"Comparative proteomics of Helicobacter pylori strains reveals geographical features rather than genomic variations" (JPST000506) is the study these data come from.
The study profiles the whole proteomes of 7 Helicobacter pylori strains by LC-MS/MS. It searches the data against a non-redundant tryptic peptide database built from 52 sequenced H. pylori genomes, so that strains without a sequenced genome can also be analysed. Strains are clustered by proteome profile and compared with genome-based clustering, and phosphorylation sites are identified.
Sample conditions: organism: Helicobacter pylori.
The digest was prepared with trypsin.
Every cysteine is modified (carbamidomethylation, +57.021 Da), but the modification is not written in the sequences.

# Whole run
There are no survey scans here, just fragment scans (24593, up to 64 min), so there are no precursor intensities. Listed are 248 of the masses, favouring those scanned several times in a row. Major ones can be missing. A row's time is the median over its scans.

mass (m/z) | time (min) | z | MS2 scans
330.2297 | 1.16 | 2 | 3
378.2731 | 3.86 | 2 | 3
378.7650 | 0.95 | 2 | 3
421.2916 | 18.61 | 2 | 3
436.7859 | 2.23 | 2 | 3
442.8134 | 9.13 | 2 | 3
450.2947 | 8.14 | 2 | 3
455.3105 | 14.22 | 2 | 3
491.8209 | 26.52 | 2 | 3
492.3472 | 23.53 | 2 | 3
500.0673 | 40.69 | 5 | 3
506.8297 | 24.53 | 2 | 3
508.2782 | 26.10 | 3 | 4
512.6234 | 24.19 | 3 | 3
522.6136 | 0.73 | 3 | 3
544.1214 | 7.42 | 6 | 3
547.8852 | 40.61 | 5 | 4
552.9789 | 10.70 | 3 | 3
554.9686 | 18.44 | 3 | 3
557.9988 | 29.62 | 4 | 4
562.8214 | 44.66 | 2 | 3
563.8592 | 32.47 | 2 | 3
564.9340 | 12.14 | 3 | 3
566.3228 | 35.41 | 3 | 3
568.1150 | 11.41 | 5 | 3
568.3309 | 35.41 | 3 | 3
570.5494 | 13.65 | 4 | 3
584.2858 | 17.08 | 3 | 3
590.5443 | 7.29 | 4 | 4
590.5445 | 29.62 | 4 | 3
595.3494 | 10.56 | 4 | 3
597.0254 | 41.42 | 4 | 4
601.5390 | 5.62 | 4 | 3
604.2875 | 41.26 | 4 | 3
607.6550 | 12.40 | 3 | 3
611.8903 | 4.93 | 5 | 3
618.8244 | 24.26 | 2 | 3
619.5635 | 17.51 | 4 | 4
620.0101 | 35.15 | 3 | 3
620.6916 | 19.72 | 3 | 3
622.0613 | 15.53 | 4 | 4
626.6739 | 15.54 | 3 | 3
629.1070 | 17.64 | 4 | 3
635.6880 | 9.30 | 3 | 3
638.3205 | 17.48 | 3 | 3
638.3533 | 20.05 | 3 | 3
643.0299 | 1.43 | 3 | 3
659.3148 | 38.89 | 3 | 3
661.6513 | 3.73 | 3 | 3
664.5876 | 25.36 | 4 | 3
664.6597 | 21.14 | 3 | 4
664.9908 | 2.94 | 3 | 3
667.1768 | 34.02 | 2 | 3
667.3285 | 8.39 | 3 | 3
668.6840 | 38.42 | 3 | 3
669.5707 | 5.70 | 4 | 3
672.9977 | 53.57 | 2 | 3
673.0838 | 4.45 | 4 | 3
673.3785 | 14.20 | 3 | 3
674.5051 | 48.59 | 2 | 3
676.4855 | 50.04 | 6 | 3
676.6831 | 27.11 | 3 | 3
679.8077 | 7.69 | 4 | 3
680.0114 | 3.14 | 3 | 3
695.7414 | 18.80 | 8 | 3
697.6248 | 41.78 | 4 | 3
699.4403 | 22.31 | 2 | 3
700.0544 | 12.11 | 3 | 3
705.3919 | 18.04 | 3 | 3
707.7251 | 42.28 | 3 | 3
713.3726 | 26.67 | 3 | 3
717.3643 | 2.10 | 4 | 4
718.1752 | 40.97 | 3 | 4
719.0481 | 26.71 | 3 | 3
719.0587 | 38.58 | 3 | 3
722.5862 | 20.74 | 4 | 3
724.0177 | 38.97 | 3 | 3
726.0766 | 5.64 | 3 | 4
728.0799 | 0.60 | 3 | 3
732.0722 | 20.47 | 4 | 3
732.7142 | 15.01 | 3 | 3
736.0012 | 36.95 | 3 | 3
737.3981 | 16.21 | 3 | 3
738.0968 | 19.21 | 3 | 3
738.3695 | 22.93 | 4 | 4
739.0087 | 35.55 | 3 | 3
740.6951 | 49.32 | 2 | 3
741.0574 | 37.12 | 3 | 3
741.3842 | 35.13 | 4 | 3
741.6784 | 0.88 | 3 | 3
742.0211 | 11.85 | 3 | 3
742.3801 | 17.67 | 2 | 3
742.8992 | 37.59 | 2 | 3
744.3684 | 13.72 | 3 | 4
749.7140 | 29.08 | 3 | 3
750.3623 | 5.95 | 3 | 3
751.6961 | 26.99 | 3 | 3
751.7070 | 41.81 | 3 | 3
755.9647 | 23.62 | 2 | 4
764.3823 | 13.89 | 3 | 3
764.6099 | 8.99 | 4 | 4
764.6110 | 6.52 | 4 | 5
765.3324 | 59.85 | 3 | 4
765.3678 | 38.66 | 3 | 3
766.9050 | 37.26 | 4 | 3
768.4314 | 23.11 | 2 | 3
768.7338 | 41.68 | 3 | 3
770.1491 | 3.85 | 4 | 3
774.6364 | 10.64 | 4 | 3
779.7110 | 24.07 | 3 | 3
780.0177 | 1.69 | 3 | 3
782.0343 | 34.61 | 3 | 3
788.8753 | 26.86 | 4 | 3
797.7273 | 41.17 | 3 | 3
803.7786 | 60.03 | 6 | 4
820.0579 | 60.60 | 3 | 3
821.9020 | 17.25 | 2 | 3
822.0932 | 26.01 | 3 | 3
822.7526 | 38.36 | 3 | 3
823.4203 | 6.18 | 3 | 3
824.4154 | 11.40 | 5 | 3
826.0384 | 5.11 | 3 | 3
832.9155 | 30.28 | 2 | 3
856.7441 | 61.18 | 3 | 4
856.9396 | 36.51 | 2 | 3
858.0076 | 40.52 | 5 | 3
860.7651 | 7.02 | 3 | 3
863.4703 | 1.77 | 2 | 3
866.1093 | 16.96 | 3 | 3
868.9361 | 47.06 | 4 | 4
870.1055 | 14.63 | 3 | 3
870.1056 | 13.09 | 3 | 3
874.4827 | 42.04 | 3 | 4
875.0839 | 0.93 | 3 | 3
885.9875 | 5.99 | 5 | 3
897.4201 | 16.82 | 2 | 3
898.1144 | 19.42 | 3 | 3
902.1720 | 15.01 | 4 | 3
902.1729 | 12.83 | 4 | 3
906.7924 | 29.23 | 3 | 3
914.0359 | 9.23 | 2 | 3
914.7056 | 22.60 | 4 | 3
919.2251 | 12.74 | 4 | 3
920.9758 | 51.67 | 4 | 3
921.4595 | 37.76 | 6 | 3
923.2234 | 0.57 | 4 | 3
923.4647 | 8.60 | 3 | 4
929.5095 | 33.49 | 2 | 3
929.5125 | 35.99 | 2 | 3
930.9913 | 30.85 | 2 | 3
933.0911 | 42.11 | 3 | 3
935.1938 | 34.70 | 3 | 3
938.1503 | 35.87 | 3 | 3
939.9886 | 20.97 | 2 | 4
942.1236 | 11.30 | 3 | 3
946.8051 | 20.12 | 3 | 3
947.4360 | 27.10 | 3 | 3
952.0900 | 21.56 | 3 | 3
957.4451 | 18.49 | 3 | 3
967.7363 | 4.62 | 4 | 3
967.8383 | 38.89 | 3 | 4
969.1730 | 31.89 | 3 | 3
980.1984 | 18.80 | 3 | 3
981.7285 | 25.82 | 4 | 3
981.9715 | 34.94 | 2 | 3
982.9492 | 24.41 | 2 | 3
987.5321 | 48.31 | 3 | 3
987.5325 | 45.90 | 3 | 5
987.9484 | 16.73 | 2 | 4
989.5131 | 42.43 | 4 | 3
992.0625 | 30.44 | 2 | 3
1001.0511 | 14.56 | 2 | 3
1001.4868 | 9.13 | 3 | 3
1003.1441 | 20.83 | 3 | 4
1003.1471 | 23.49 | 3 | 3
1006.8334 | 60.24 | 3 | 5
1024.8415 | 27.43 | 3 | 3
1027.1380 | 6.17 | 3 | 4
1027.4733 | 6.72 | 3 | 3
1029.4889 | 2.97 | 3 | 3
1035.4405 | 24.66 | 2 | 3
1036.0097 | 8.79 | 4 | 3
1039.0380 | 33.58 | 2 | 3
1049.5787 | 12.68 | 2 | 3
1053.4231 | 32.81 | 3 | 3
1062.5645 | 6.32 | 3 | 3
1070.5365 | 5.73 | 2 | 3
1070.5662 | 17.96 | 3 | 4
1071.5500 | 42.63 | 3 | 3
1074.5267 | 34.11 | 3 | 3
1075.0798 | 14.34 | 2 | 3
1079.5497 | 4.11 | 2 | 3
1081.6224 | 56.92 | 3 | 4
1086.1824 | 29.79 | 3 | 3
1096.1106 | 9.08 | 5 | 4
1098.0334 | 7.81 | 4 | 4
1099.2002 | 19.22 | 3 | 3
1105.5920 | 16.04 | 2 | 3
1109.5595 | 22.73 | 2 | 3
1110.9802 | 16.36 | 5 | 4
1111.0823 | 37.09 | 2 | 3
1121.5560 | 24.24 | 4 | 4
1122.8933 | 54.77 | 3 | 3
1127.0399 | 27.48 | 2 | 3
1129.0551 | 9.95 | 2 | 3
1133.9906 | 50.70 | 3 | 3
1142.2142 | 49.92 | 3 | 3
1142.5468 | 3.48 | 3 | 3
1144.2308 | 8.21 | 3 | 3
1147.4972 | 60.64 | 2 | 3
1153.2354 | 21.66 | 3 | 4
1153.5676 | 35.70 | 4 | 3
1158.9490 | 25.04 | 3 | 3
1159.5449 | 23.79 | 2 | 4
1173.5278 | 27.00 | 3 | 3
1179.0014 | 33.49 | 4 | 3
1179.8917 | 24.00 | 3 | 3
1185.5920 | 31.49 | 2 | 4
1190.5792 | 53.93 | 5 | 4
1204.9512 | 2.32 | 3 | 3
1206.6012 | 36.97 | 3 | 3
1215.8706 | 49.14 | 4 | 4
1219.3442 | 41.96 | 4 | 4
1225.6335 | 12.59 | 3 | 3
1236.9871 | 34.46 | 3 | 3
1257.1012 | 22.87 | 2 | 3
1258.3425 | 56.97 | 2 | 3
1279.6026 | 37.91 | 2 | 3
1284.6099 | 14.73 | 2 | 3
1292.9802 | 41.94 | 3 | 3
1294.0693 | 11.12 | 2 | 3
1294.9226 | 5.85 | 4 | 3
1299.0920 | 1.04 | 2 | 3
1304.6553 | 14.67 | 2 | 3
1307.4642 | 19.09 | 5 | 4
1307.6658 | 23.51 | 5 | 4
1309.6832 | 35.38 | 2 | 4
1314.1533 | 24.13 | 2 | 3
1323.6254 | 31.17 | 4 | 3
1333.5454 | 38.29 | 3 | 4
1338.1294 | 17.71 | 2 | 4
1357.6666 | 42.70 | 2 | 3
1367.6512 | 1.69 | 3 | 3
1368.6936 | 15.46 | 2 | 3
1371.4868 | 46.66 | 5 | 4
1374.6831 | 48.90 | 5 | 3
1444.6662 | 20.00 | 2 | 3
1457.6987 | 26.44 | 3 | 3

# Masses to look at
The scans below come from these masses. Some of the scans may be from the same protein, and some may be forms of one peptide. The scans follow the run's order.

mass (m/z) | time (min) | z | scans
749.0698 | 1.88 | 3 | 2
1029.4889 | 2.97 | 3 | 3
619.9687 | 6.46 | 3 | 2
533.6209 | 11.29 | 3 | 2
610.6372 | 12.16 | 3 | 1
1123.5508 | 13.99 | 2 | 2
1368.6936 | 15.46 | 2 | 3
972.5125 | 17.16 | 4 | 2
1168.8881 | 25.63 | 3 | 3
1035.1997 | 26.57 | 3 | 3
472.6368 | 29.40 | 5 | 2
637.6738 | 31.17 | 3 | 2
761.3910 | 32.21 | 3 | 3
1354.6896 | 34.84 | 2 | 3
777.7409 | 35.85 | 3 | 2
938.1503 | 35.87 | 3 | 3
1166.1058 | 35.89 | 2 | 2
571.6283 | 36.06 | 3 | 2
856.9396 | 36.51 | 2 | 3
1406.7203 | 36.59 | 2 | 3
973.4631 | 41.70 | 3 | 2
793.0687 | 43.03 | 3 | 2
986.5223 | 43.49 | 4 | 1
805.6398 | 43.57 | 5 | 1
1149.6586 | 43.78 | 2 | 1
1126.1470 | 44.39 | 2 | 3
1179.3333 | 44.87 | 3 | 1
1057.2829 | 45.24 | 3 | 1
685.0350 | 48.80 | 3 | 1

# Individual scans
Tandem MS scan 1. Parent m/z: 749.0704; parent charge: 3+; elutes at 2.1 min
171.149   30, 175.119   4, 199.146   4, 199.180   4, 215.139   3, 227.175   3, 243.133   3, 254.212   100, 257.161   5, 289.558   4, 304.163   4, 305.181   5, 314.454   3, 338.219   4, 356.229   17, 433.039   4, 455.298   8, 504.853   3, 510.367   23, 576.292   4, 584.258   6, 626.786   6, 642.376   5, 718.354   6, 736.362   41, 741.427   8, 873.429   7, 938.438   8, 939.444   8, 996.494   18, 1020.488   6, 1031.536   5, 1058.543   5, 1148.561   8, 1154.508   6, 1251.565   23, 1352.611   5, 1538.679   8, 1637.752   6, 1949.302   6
Peak identities: none made
Top hit: no peptide assigned

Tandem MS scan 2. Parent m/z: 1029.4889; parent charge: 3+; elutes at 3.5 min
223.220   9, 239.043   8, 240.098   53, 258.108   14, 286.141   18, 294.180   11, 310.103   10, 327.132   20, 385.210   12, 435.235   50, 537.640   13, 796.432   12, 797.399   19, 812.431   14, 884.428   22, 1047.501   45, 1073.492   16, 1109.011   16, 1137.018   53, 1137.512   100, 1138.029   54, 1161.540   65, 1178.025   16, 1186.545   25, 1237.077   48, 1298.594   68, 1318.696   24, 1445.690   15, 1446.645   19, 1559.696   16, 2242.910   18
Peak identities: 435.235 y3 | 797.399 y6 | 884.428 y7 | 1047.501 y8 | 1161.540 y9 | 1298.594 y10 | 1559.696 y12 | 1137.018 y18^2 | 1186.545 y19^2 | 1237.077 y20^2 | 286.141 b3 | 1178.025 y19-NH3^2 | 796.432 b8-H2O | 240.098 internal EQ-H2O | 258.108 internal EQ | 1137.512 y18^2 M+1
Top hit: GVEQSLTVGAYFFQNFHNYSTNFPYR, probability 90%
From: Uncharacterized protein (EC574_04190, A0A438ZJB2)

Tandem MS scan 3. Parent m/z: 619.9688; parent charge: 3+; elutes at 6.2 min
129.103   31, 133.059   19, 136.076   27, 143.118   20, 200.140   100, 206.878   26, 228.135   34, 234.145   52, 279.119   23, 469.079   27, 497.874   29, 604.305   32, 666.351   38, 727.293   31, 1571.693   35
Peak identities: 234.145 y2 | 666.351 y6 | 228.135 b2 | 129.103 y1-H2O | 200.140 a2
Top hit: NLTNLM[+15.9949]LNMMAVFDSK, probability 25%; else NLTNLMLNMM[+15.9949]AVFDSK, probability 20%; else NLTNLMLNM[+15.9949]MAVFDSK, probability 15%; else anything else, probability 40%
Localization is not certain.
From: Outer membrane beta-barrel protein (HG562_07210, A0AAE7TRR2), if the peptide is right

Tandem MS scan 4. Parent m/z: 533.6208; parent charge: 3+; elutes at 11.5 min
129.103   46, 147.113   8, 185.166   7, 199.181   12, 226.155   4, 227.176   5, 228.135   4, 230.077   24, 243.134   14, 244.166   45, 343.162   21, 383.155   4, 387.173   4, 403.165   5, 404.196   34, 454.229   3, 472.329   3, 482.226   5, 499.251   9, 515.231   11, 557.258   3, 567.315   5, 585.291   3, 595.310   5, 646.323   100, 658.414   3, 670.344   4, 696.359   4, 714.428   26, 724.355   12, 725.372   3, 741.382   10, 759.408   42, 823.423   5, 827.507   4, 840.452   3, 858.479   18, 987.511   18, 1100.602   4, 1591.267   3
Peak identities: 147.113 y1 | 244.166 y2 | 404.196 y3 | 646.323 y5 | 759.408 y6 | 858.479 y7 | 987.511 y8 | 1100.602 y9 | 499.251 b5 | 741.382 b7 | 840.452 b8 | 226.155 y2-H2O | 387.173 y3-NH3 | 515.231 y4-H2O | 482.226 b5-NH3 | 595.310 b6-NH3 | 724.355 b7-NH3 | 823.423 b8-NH3 | 129.103 a2 | 199.181 internal LL-CO | 227.176 internal LL | 228.135 internal NL | 230.077 internal DN | 243.134 internal LE | 343.162 internal DNL | 403.165 internal LEC
Top hit: GVDNLLEVLLECPK, probability 99%
From: 4-hydroxy-tetrahydrodipicolinate reductase (dapB, A0A1A9H8Q8)

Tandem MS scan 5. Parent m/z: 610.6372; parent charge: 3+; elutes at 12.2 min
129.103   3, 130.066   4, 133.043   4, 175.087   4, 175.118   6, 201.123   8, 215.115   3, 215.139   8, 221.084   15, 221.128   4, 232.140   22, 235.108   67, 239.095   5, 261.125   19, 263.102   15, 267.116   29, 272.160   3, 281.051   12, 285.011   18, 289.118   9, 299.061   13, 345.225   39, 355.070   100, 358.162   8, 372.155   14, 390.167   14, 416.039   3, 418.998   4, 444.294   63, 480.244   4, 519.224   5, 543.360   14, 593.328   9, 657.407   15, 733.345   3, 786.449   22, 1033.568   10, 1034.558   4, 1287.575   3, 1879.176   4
Peak identities: 175.118 y1 | 372.155 y6^2 | 480.244 b9^2 | 133.043 C(cam) immonium
Top hit: GKTGLPNYQKSSFCSR, probability 25%; else anything else, probability 75%
From: site-specific DNA-methyltransferase (adenine-specific) (hpyIM, Q9APS1), if the peptide is right

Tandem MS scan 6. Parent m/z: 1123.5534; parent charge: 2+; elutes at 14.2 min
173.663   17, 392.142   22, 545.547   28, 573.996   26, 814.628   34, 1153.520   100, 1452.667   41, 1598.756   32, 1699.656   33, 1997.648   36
Peak identities: 1153.520 y9 | 1452.667 y12
Top hit: IIYLGSFAEVPAM[+15.9949]FNTWDR, probability 60%; else anything else, probability 40%
From: a variant or close relative of ABC transporter substrate-binding protein (EC574_02695, A0A438ZK86), if the peptide is right

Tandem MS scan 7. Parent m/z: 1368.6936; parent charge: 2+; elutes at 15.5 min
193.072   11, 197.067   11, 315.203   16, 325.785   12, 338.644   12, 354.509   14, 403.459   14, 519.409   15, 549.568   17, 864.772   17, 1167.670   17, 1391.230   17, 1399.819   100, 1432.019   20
Peak identities: 315.203 y3 | 1399.819 y13
Top hit: ENIDCIEYSNVPEIYITLALAPAK, probability 60%; else anything else, probability 40%
From: Transcription termination/antitermination protein NusA (nusA, A0ABD7CDZ3), if the peptide is right

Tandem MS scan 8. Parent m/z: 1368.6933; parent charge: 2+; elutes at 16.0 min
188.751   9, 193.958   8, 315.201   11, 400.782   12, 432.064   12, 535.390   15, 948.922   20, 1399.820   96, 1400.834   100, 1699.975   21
Peak identities: 315.201 y3 | 1399.820 y13 | 1699.975 y16 | 1400.834 y13 M+1
Top hit: ENIDCIEYSNVPEIYITLALAPAK, probability 60%; else anything else, probability 40%
From: Transcription termination/antitermination protein NusA (nusA, A0ABD7CDZ3), if the peptide is right

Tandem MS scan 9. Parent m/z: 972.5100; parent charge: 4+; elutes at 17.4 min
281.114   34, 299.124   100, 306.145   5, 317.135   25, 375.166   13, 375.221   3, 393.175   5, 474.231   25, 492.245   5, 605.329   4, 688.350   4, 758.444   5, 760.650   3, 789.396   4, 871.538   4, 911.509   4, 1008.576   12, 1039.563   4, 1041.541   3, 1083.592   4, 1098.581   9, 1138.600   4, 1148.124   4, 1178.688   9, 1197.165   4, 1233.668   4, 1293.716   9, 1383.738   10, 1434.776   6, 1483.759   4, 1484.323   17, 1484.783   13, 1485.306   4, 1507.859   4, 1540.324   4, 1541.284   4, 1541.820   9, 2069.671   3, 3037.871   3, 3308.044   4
Peak identities: none made
Top hit: unassigned

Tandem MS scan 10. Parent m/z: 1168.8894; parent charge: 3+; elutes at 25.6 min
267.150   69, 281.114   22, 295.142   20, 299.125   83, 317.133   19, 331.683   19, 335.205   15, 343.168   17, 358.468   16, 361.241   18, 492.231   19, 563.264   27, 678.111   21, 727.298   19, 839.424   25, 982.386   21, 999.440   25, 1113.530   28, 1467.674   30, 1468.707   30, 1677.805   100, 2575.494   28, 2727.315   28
Peak identities: 361.241 y3 | 1467.674 y12 | 1677.805 y14 | 839.424 y14^2 | 295.142 b2 | 492.231 b4-H2O | 563.264 b5-H2O | 727.298 b6-NH3 | 267.150 a2
Top hit: FFNTAYVYHPYHWTPIGFMDDIQNWTLK, probability 60%; else anything else, probability 40%
From: Zinc protease PqqE (pqqE, O25656), if the peptide is right

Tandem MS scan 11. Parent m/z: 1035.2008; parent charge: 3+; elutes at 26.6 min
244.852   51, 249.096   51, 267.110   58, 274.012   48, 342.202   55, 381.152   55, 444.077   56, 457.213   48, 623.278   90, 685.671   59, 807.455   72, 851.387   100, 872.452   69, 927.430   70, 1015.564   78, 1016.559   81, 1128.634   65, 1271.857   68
Peak identities: 807.455 y7 | 1015.564 y9 | 1128.634 y10 | 267.110 b2 | 381.152 b3 | 623.278 b5 | 851.387 b7 | 249.096 b2-H2O | 342.202 internal LEV | 1016.559 y9 M+1
Top hit: EHNELEVIDTPLEVDLEIAHLAYIEAK, probability 90%
From: Menaquinone biosynthesis decarboxylase (F7218_05905, A0A7K1P194)

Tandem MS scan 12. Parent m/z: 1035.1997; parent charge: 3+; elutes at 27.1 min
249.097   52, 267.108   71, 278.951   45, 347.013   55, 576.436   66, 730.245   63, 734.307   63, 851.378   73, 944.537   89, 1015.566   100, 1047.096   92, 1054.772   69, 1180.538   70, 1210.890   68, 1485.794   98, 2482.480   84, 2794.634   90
Same precursor as scan 11. Recurring here: scan 11's b2, b7 and y9.
Peak identities: 944.537 y8 | 1015.566 y9 | 1485.794 y13 | 267.108 b2 | 851.378 b7 | 1180.538 b10 | 249.097 b2-H2O | 734.307 b6-H2O
Top hit: EHNELEVIDTPLEVDLEIAHLAYIEAK, probability 60%; else anything else, probability 40%
From: Menaquinone biosynthesis decarboxylase (F7218_05905, A0A7K1P194), if the peptide is right

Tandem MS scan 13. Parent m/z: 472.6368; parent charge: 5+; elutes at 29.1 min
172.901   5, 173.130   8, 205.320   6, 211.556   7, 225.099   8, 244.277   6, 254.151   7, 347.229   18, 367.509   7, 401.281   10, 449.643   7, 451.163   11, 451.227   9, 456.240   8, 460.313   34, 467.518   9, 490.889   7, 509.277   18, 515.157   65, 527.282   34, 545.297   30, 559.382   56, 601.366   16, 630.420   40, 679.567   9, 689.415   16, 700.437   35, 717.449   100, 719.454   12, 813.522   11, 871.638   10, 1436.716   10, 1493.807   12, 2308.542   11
Peak identities: 601.366 y5 | 700.437 y6 | 813.522 y7 | 515.157 b4 | 225.099 a2
Top hit: DHM[+15.9949]DMPSLHSLEHLVAEIIR, probability 85%; else anything else, probability 15%
From: S-ribosylhomocysteine lyase (luxS, O24931)

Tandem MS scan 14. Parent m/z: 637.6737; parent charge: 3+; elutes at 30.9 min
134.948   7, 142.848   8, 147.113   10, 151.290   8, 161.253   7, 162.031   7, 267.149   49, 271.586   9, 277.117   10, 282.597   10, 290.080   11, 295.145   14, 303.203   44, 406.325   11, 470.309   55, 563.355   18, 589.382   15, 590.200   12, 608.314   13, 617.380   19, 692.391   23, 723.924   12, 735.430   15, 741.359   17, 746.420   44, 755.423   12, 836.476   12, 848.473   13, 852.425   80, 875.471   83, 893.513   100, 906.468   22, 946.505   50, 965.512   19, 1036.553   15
Peak identities: 147.113 y1 | 303.203 y3 | 563.355 y5 | 692.391 y6 | 852.425 y7 | 965.512 y8 | 1036.553 y9 | 470.309 b4 | 617.380 b5 | 746.420 b6 | 875.471 b7 | 946.505 b8 | 589.382 a5 | 277.117 internal FE | 290.080 internal CE
Top hit: RSLLFEEALCEFLGVK, probability 99%
From: UDP-4-amino-4,6-dideoxy-N-acetyl-beta-L-altrosamine transaminase (pseC, O25130)

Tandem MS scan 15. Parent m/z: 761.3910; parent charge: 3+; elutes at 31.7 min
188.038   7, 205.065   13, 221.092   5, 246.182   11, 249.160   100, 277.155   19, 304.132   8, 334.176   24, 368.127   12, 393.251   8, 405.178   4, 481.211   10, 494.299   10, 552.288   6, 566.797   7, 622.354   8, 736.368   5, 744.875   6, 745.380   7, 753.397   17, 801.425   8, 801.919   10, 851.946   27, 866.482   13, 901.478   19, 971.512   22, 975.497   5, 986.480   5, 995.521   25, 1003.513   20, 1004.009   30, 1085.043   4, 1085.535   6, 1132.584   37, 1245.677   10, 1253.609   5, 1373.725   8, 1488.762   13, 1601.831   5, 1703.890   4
Peak identities: 246.182 y2 | 393.251 y3 | 494.299 y4 | 622.354 y5 | 753.397 y6 | 866.482 y7 | 995.521 y8 | 1132.584 y9 | 566.797 y9^2 | 1245.677 y10 | 1373.725 y11 | 1488.762 y12 | 744.875 y12^2 | 1601.831 y13 | 801.425 y13^2 | 851.946 y14^2 | 901.478 y15^2 | 1003.513 y17^2 | 1085.043 y18^2 | 277.155 b2 | 334.176 b3 | 481.211 b4 | 736.368 y6-NH3 | 971.512 y17-CH4SO^2 | 249.160 a2 | 205.065 internal GM[+15.9949] | 221.092 internal YG | 304.132 internal GM[+15.9949]V | 368.127 internal YGM[+15.9949] | 405.178 internal GM[+15.9949]VT | 745.380 y12^2 M+1 | 1004.009 y17^2 M+1
Top hit: LYGM[+15.9949]VTLDQIHEIMQTFVK, probability 99%
From: 3-dehydroquinate dehydratase (aroQ, Q48255)

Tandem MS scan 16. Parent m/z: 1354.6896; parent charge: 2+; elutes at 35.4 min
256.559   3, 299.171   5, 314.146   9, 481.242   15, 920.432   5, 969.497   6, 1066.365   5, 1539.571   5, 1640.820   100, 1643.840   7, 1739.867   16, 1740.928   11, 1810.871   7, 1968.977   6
Peak identities: 920.432 y8 | 1640.820 y14 | 1739.867 y15 | 1968.977 y18 | 314.146 b3 | 969.497 b10 | 481.242 b5-NH3 | 299.171 internal NAI
Top hit: QNAIALESAAVPLAYYLEAMGQQTR, probability 60%; else anything else, probability 40%
From: Outer membrane protein (BB451_03790, A0AB73QQH9), if the peptide is right

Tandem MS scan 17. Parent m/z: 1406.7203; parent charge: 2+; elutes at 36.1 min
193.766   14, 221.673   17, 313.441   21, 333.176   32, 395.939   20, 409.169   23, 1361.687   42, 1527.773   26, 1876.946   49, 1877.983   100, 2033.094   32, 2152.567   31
Peak identities: 333.176 y3 | 1361.687 y12 | 1876.946 y17
Top hit: LVSSDFISSPFSAIVIDDQIMTIGEK, probability 60%; else anything else, probability 40%
From: a variant or close relative of Type I glyceraldehyde-3-phosphate dehydrogenase (gap, A0A7K1NZP3), if the peptide is right

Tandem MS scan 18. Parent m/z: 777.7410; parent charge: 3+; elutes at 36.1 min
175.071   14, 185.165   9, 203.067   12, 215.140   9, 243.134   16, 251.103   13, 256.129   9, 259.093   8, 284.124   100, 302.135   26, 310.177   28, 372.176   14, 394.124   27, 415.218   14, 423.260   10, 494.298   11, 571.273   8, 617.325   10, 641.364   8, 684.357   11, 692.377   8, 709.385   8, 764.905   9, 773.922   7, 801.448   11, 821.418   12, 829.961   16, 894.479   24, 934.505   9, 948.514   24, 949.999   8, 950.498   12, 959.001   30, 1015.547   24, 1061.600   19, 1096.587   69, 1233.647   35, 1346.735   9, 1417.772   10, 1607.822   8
Peak identities: 310.177 y2 | 423.260 y3 | 494.298 y4 | 641.364 y5 | 1096.587 y9 | 1233.647 y10 | 617.325 y10^2 | 1346.735 y11 | 1417.772 y12 | 709.385 y12^2 | 829.961 y14^2 | 894.479 y15^2 | 959.001 y16^2 | 1015.547 y17^2 | 203.067 b2 | 302.135 b3 | 415.218 b4 | 764.905 y13-NH3^2 | 949.999 y16-H2O^2 | 284.124 b3-H2O | 175.071 a2 | 215.140 internal LE-CO | 243.134 internal LE | 259.093 internal EE | 372.176 internal LEE | 950.498 y16-H2O^2 M+1
Top hit: DSVLEELQALHPNMLFALYK, probability 99%
From: Restriction endonuclease (B0X41_02130, A0AB36KDR6)

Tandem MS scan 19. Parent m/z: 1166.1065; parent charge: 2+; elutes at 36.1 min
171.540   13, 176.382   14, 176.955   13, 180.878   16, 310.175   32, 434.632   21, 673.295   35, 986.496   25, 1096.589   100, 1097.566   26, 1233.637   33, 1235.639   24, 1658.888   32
The same neutral mass as scan 18, at another charge and at about the same time. Recurring here: scan 18's y2, y9 and y10.
Peak identities: 310.175 y2 | 1096.589 y9 | 1233.637 y10 | 1658.888 y14 | 673.295 b6 | 1235.639 b11
Top hit: DSVLEELQALHPNMLFALYK, probability 60%; else anything else, probability 40%
From: Restriction endonuclease (B0X41_02130, A0AB36KDR6), if the peptide is right

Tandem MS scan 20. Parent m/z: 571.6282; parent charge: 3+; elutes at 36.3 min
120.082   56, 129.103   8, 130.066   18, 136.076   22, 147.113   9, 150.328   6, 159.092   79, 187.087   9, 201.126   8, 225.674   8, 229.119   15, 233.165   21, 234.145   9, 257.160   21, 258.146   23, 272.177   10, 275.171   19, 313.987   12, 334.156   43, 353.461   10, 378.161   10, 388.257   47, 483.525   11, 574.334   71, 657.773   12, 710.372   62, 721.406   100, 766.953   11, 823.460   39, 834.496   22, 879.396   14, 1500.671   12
Peak identities: 147.113 y1 | 275.171 y2 | 388.257 y3 | 574.334 y4 | 721.406 y5 | 834.496 y6 | 229.119 b2 | 879.396 b7 | 129.103 y1-H2O | 257.160 y2-H2O | 258.146 y2-NH3 | 201.126 a2 | 334.156 internal FW | 120.082 F immonium | 136.076 Y immonium | 159.092 W immonium
Top hit: IDVYDSWLFWIQK, probability 99%
From: TolC family protein (AM496_06450, A0ABD4B4D6)

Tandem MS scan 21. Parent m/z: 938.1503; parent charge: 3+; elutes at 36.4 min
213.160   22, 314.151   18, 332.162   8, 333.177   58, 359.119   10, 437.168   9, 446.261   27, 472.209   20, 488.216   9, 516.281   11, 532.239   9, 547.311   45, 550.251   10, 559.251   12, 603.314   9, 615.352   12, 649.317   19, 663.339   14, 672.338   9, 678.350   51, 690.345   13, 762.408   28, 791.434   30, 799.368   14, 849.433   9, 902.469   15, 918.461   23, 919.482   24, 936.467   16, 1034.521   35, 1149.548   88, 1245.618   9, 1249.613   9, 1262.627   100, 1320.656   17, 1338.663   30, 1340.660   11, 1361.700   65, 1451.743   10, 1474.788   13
Peak identities: 333.177 y3 | 446.261 y4 | 547.311 y5 | 678.350 y6 | 791.434 y7 | 1034.521 y9 | 1149.548 y10 | 1262.627 y11 | 1361.700 y12 | 1474.788 y13 | 213.160 b2 | 649.317 b6 | 762.408 b7 | 849.433 b8 | 936.467 b9 | 1338.663 b13 | 1451.743 b14 | 902.469 y8-NH3 | 918.461 b9-H2O | 1249.613 b12-H2O | 1320.656 b13-H2O | 314.151 internal SPF-H2O | 332.162 internal SPF | 359.119 internal DDQ | 437.168 internal SSDF | 488.216 internal DQIM | 516.281 internal PFSAI | 615.352 internal PFSAIV
Top hit: LVSSDFISSPFSAIVIDDQIMTIGEK, probability 99%
From: a variant or close relative of Type I glyceraldehyde-3-phosphate dehydrogenase (gap, A0A7K1NZP3)

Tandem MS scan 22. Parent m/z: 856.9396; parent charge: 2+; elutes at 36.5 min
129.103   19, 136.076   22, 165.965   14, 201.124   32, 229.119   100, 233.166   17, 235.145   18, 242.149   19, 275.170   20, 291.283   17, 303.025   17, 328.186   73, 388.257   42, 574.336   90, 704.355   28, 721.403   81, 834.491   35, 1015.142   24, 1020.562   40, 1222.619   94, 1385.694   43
Same neutral mass as scan 20, at another charge and at about the same time. The peaks in common include scan 20's b2, y2, y3, y4, y5 and y6.
Peak identities: 275.170 y2 | 388.257 y3 | 574.336 y4 | 721.403 y5 | 834.491 y6 | 1020.562 y7 | 1222.619 y9 | 1385.694 y10 | 229.119 b2 | 328.186 b3 | 129.103 y1-H2O | 201.124 a2 | 242.149 internal IQ | 136.076 Y immonium
Top hit: IDVYDSWLFWIQK, probability 99%
From: TolC family protein (AM496_06450, A0ABD4B4D6)

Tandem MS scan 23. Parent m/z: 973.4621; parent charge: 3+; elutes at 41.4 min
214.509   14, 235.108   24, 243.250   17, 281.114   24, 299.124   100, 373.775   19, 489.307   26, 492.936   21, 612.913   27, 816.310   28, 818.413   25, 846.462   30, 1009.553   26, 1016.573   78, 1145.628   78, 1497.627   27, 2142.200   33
Peak identities: 489.307 y4 | 846.462 y7 | 1016.573 y9 | 1145.628 y10 | 1497.627 b13
Top hit: ALGIECEEFEDGFYIEGLEDITQLK, probability 60%; else anything else, probability 40%
From: 3-phosphoshikimate 1-carboxyvinyltransferase (aroA, A0A7K1P115), if the peptide is right

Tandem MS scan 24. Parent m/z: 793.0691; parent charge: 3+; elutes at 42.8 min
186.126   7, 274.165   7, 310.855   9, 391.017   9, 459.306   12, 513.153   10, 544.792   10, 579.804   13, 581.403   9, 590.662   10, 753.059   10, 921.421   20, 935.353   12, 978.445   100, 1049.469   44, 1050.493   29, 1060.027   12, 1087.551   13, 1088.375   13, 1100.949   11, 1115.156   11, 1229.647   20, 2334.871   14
Peak identities: 921.421 y9 | 978.445 y10 | 1049.469 y11 | 1229.647 b14
Top hit: FGVSATPTVVAGAAVAGGATAESEEK, probability 60%; else anything else, probability 40%
From: a variant or close relative of Large ribosomal subunit protein bL12 (rplL, P55834), if the peptide is right

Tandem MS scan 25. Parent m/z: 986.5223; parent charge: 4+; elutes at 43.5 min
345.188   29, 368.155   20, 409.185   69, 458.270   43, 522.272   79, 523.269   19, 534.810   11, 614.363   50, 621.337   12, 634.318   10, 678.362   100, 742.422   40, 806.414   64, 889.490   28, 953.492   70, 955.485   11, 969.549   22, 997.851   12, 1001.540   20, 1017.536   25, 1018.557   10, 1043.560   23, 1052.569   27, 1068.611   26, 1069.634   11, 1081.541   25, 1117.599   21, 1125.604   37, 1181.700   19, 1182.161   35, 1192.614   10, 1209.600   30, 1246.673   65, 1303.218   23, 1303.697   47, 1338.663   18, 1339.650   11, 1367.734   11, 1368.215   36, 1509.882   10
Peak identities: 409.185 y3 | 522.272 y4 | 621.337 y5 | 678.362 y6 | 806.414 y7 | 953.492 y8 | 1081.541 y9 | 1209.600 y10 | 1338.663 y11 | 969.549 b9 | 1068.611 b10 | 534.810 b10^2 | 1181.700 b11 | 1001.540 b18^2 | 1125.604 b20^2 | 1182.161 b21^2 | 1246.673 b22^2 | 1303.218 b23^2 | 1367.734 b24^2 | 345.188 y3-CH4SO | 458.270 y4-CH4SO | 614.363 y6-CH4SO | 742.422 y7-CH4SO | 889.490 y8-CH4SO | 1043.560 b19-NH3^2
Top hit: RLNSVLTGQVILVDNHQNTFIEIEQQFQGVLSM[+15.9949]R, probability 45%; else RLNSVLTGQVILVDHNQNTFIEIEQQFQGVLSM[+15.9949]R, probability 45%
The fragments do not clearly separate these candidates.

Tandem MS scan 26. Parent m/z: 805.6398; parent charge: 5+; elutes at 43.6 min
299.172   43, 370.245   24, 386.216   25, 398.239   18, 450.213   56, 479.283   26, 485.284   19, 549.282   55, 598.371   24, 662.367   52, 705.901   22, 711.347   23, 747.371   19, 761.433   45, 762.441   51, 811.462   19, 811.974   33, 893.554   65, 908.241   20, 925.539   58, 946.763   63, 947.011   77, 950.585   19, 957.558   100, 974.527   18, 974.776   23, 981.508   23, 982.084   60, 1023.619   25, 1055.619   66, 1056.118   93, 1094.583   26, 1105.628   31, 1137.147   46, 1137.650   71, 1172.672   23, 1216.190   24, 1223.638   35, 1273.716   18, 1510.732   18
Peak identities: 450.213 y4 | 549.282 y5 | 662.367 y6 | 761.433 y7 | 957.558 y9 | 479.283 y9^2 | 1273.716 y12 | 705.901 y13^2 | 762.441 y14^2 | 811.974 y15^2 | 925.539 y17^2 | 982.084 y18^2 | 1055.619 y19^2 | 1137.147 y20^2 | 1172.672 y21^2 | 1216.190 y22^2 | 299.172 b3 | 398.239 b4 | 386.216 y4-CH4SO | 485.284 y5-CH4SO | 598.371 y6-CH4SO | 893.554 y9-CH4SO | 1023.619 y19-CH4SO^2 | 370.245 a4 | 1056.118 y19^2 M+1 | 1137.650 y20^2 M+1
Top hit: IQGVVITHGTDTLEESAYFLNLVLHSTKPVVLVGAM[+15.9949]R, probability 90%
From: Probable L-asparaginase (ECC12_03450, A0A438PV41)

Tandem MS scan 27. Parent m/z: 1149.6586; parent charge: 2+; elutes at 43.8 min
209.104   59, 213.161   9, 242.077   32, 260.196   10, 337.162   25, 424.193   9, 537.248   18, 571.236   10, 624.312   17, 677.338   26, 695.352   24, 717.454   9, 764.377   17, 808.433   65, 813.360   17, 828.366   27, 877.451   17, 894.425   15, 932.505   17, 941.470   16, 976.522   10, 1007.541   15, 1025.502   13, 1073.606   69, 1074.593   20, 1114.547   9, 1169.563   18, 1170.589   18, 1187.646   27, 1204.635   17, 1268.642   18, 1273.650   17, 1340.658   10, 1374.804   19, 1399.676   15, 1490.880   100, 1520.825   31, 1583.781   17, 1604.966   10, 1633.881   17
Peak identities: 260.196 y2 | 1490.880 y14 | 209.104 b2 | 337.162 b3 | 424.193 b4 | 624.312 b6 | 695.352 b7 | 808.433 b8 | 677.338 b7-H2O
Top hit: AHQSLSAIPLSSSLYAIISVLK, probability 45%; else AHQSLSAIPISSSLYAIISVLK, probability 45%
The sequence fits with Ile and with Leu.
From: a variant or close relative of 50S ribosomal protein L22 (HK440_03265, A0AAE7DU84)

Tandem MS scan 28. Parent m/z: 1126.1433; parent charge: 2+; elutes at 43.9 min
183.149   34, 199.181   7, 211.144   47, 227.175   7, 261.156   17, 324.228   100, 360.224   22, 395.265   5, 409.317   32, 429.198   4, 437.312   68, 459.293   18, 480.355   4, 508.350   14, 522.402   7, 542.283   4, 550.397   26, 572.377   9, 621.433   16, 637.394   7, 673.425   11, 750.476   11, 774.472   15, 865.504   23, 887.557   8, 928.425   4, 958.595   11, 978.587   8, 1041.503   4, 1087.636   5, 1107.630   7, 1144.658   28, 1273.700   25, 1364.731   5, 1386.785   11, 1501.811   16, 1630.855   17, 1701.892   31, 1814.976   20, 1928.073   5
Peak identities: 261.156 y2 | 360.224 y3 | 459.293 y4 | 572.377 y5 | 673.425 y6 | 774.472 y7 | 887.557 y8 | 958.595 y9 | 1087.636 y10 | 1144.658 y11 | 1273.700 y12 | 1386.785 y13 | 1501.811 y14 | 1630.855 y15 | 1701.892 y16 | 1814.976 y17 | 1928.073 y18 | 211.144 b2 | 324.228 b3 | 437.312 b4 | 550.397 b5 | 621.433 b6 | 750.476 b7 | 865.504 b8 | 978.587 b9 | 1107.630 b10 | 1364.731 b13 | 183.149 a2 | 409.317 a4 | 522.402 a5 | 199.181 internal LL-CO | 227.175 internal LL | 429.198 internal IAED
Top hit: PLLIIAEDIEGEALTTLVVNK, probability 90%
From: Chaperonin GroEL (groEL, P42383)

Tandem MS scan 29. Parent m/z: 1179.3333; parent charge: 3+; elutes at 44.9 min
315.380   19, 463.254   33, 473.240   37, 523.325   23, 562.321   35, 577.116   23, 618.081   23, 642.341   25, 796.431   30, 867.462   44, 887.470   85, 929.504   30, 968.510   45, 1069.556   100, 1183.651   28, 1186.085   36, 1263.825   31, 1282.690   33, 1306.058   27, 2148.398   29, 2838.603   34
Peak identities: none made
Top hit: unassigned

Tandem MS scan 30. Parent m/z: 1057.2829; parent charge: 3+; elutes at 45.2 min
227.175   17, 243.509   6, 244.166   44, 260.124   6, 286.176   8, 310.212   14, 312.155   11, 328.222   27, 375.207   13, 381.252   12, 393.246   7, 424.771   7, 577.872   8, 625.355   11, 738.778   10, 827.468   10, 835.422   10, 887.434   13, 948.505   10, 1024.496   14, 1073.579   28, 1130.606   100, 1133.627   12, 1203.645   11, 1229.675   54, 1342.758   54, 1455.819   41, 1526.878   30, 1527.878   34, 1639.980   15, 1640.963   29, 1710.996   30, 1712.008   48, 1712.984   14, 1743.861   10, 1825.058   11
Peak identities: 244.166 y2 | 375.207 y3 | 625.355 y5 | 1073.579 y9 | 1130.606 y10 | 1229.675 y11 | 1342.758 y12 | 1526.878 y14 | 1639.980 y15 | 1710.996 y16 | 227.175 b2 | 328.222 b3 | 948.505 b9 | 310.212 b3-H2O | 381.252 b4-H2O | 260.124 internal TAS | 286.176 internal ITA | 1527.878 y14 M+1 | 1712.008 y16 M+1
Top hit: LITASSFVETLALIAIALLVGTFLSHLMPK, probability 90%
From: Sodium/glutamate symporter (gltS, A0A238GX23)

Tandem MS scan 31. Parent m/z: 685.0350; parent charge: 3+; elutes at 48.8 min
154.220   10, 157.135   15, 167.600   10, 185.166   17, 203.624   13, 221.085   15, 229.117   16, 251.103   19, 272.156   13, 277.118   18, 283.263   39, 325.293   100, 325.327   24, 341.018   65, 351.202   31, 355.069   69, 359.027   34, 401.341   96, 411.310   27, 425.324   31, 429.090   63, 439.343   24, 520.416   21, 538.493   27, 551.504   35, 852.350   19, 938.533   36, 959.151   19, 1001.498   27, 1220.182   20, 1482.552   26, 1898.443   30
Peak identities: none made
Top hit: no peptide assigned

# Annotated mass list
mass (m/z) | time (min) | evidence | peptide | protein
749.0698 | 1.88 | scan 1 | unknown | -
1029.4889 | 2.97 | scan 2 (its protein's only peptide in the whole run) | GVEQSLTVGAYFFQNFHNYSTNFPYR | Uncharacterized protein (A0A438ZJB2) (rests on one peptide)
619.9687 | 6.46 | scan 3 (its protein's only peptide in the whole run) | NLTNLM[+15.9949]LNMMAVFDSK (only a guess) | Outer membrane beta-barrel protein (A0AAE7TRR2), if the peptide is right (rests on one peptide)
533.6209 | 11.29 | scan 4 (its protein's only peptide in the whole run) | GVDNLLEVLLECPK | dapB (rests on one peptide)
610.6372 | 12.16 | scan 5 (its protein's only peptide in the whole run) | GKTGLPNYQKSSFCSR (only a guess) | hpyIM, if the peptide is right (rests on one peptide)
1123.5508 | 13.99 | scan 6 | IIYLGSFAEVPAM[+15.9949]FNTWDR (uncertain) | a variant or close relative of ABC transporter substrate-binding protein (A0A438ZK86), if the peptide is right
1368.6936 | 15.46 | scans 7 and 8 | ENIDCIEYSNVPEIYITLALAPAK (uncertain) | nusA, if the peptide is right
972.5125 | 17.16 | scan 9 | unknown | -
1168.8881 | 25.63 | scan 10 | FFNTAYVYHPYHWTPIGFMDDIQNWTLK (uncertain) | pqqE, if the peptide is right
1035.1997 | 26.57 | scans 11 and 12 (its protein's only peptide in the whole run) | EHNELEVIDTPLEVDLEIAHLAYIEAK | Menaquinone biosynthesis decarboxylase (A0A7K1P194) (rests on one peptide)
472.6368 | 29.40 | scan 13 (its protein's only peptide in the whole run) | DHM[+15.9949]DMPSLHSLEHLVAEIIR | luxS (rests on one peptide)
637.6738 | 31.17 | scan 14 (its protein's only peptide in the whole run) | RSLLFEEALCEFLGVK | pseC (rests on one peptide)
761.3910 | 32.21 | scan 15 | LYGM[+15.9949]VTLDQIHEIMQTFVK | aroQ
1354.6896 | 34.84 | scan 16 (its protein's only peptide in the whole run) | QNAIALESAAVPLAYYLEAMGQQTR (uncertain) | Outer membrane protein (A0AB73QQH9), if the peptide is right (rests on one peptide)
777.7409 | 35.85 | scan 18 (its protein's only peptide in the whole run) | DSVLEELQALHPNMLFALYK | Restriction endonuclease (A0AB36KDR6) (rests on one peptide)
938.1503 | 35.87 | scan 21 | LVSSDFISSPFSAIVIDDQIMTIGEK | a variant or close relative of gap
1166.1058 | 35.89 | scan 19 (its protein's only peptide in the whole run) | DSVLEELQALHPNMLFALYK (uncertain) | Restriction endonuclease (A0AB36KDR6), if the peptide is right (rests on one peptide)
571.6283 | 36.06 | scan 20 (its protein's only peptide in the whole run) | IDVYDSWLFWIQK | TolC family protein (A0ABD4B4D6) (rests on one peptide)
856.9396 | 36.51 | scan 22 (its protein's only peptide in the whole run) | IDVYDSWLFWIQK | TolC family protein (A0ABD4B4D6) (rests on one peptide)
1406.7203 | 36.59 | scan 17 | LVSSDFISSPFSAIVIDDQIMTIGEK (uncertain) | a variant or close relative of gap, if the peptide is right
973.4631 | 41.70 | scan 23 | ALGIECEEFEDGFYIEGLEDITQLK (uncertain) | aroA, if the peptide is right
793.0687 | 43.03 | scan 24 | FGVSATPTVVAGAAVAGGATAESEEK (uncertain) | a variant or close relative of rplL, if the peptide is right
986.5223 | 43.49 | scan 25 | RLNSVLTGQVILVDNHQNTFIEIEQQFQGVLSM[+15.9949]R (only a guess) | -
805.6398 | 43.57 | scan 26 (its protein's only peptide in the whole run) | IQGVVITHGTDTLEESAYFLNLVLHSTKPVVLVGAM[+15.9949]R | Probable L-asparaginase (A0A438PV41) (rests on one peptide)
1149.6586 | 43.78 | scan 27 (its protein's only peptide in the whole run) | AHQSLSAIPLSSSLYAIISVLK (I or L uncertain) | a variant or close relative of 50S ribosomal protein L22 (A0AAE7DU84) (rests on one peptide)
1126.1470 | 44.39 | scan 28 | PLLIIAEDIEGEALTTLVVNK | groEL
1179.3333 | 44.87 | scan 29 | unknown | -
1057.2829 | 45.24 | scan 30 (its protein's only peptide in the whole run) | LITASSFVETLALIAIALLVGTFLSHLMPK | gltS (rests on one peptide)
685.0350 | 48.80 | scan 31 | unknown | -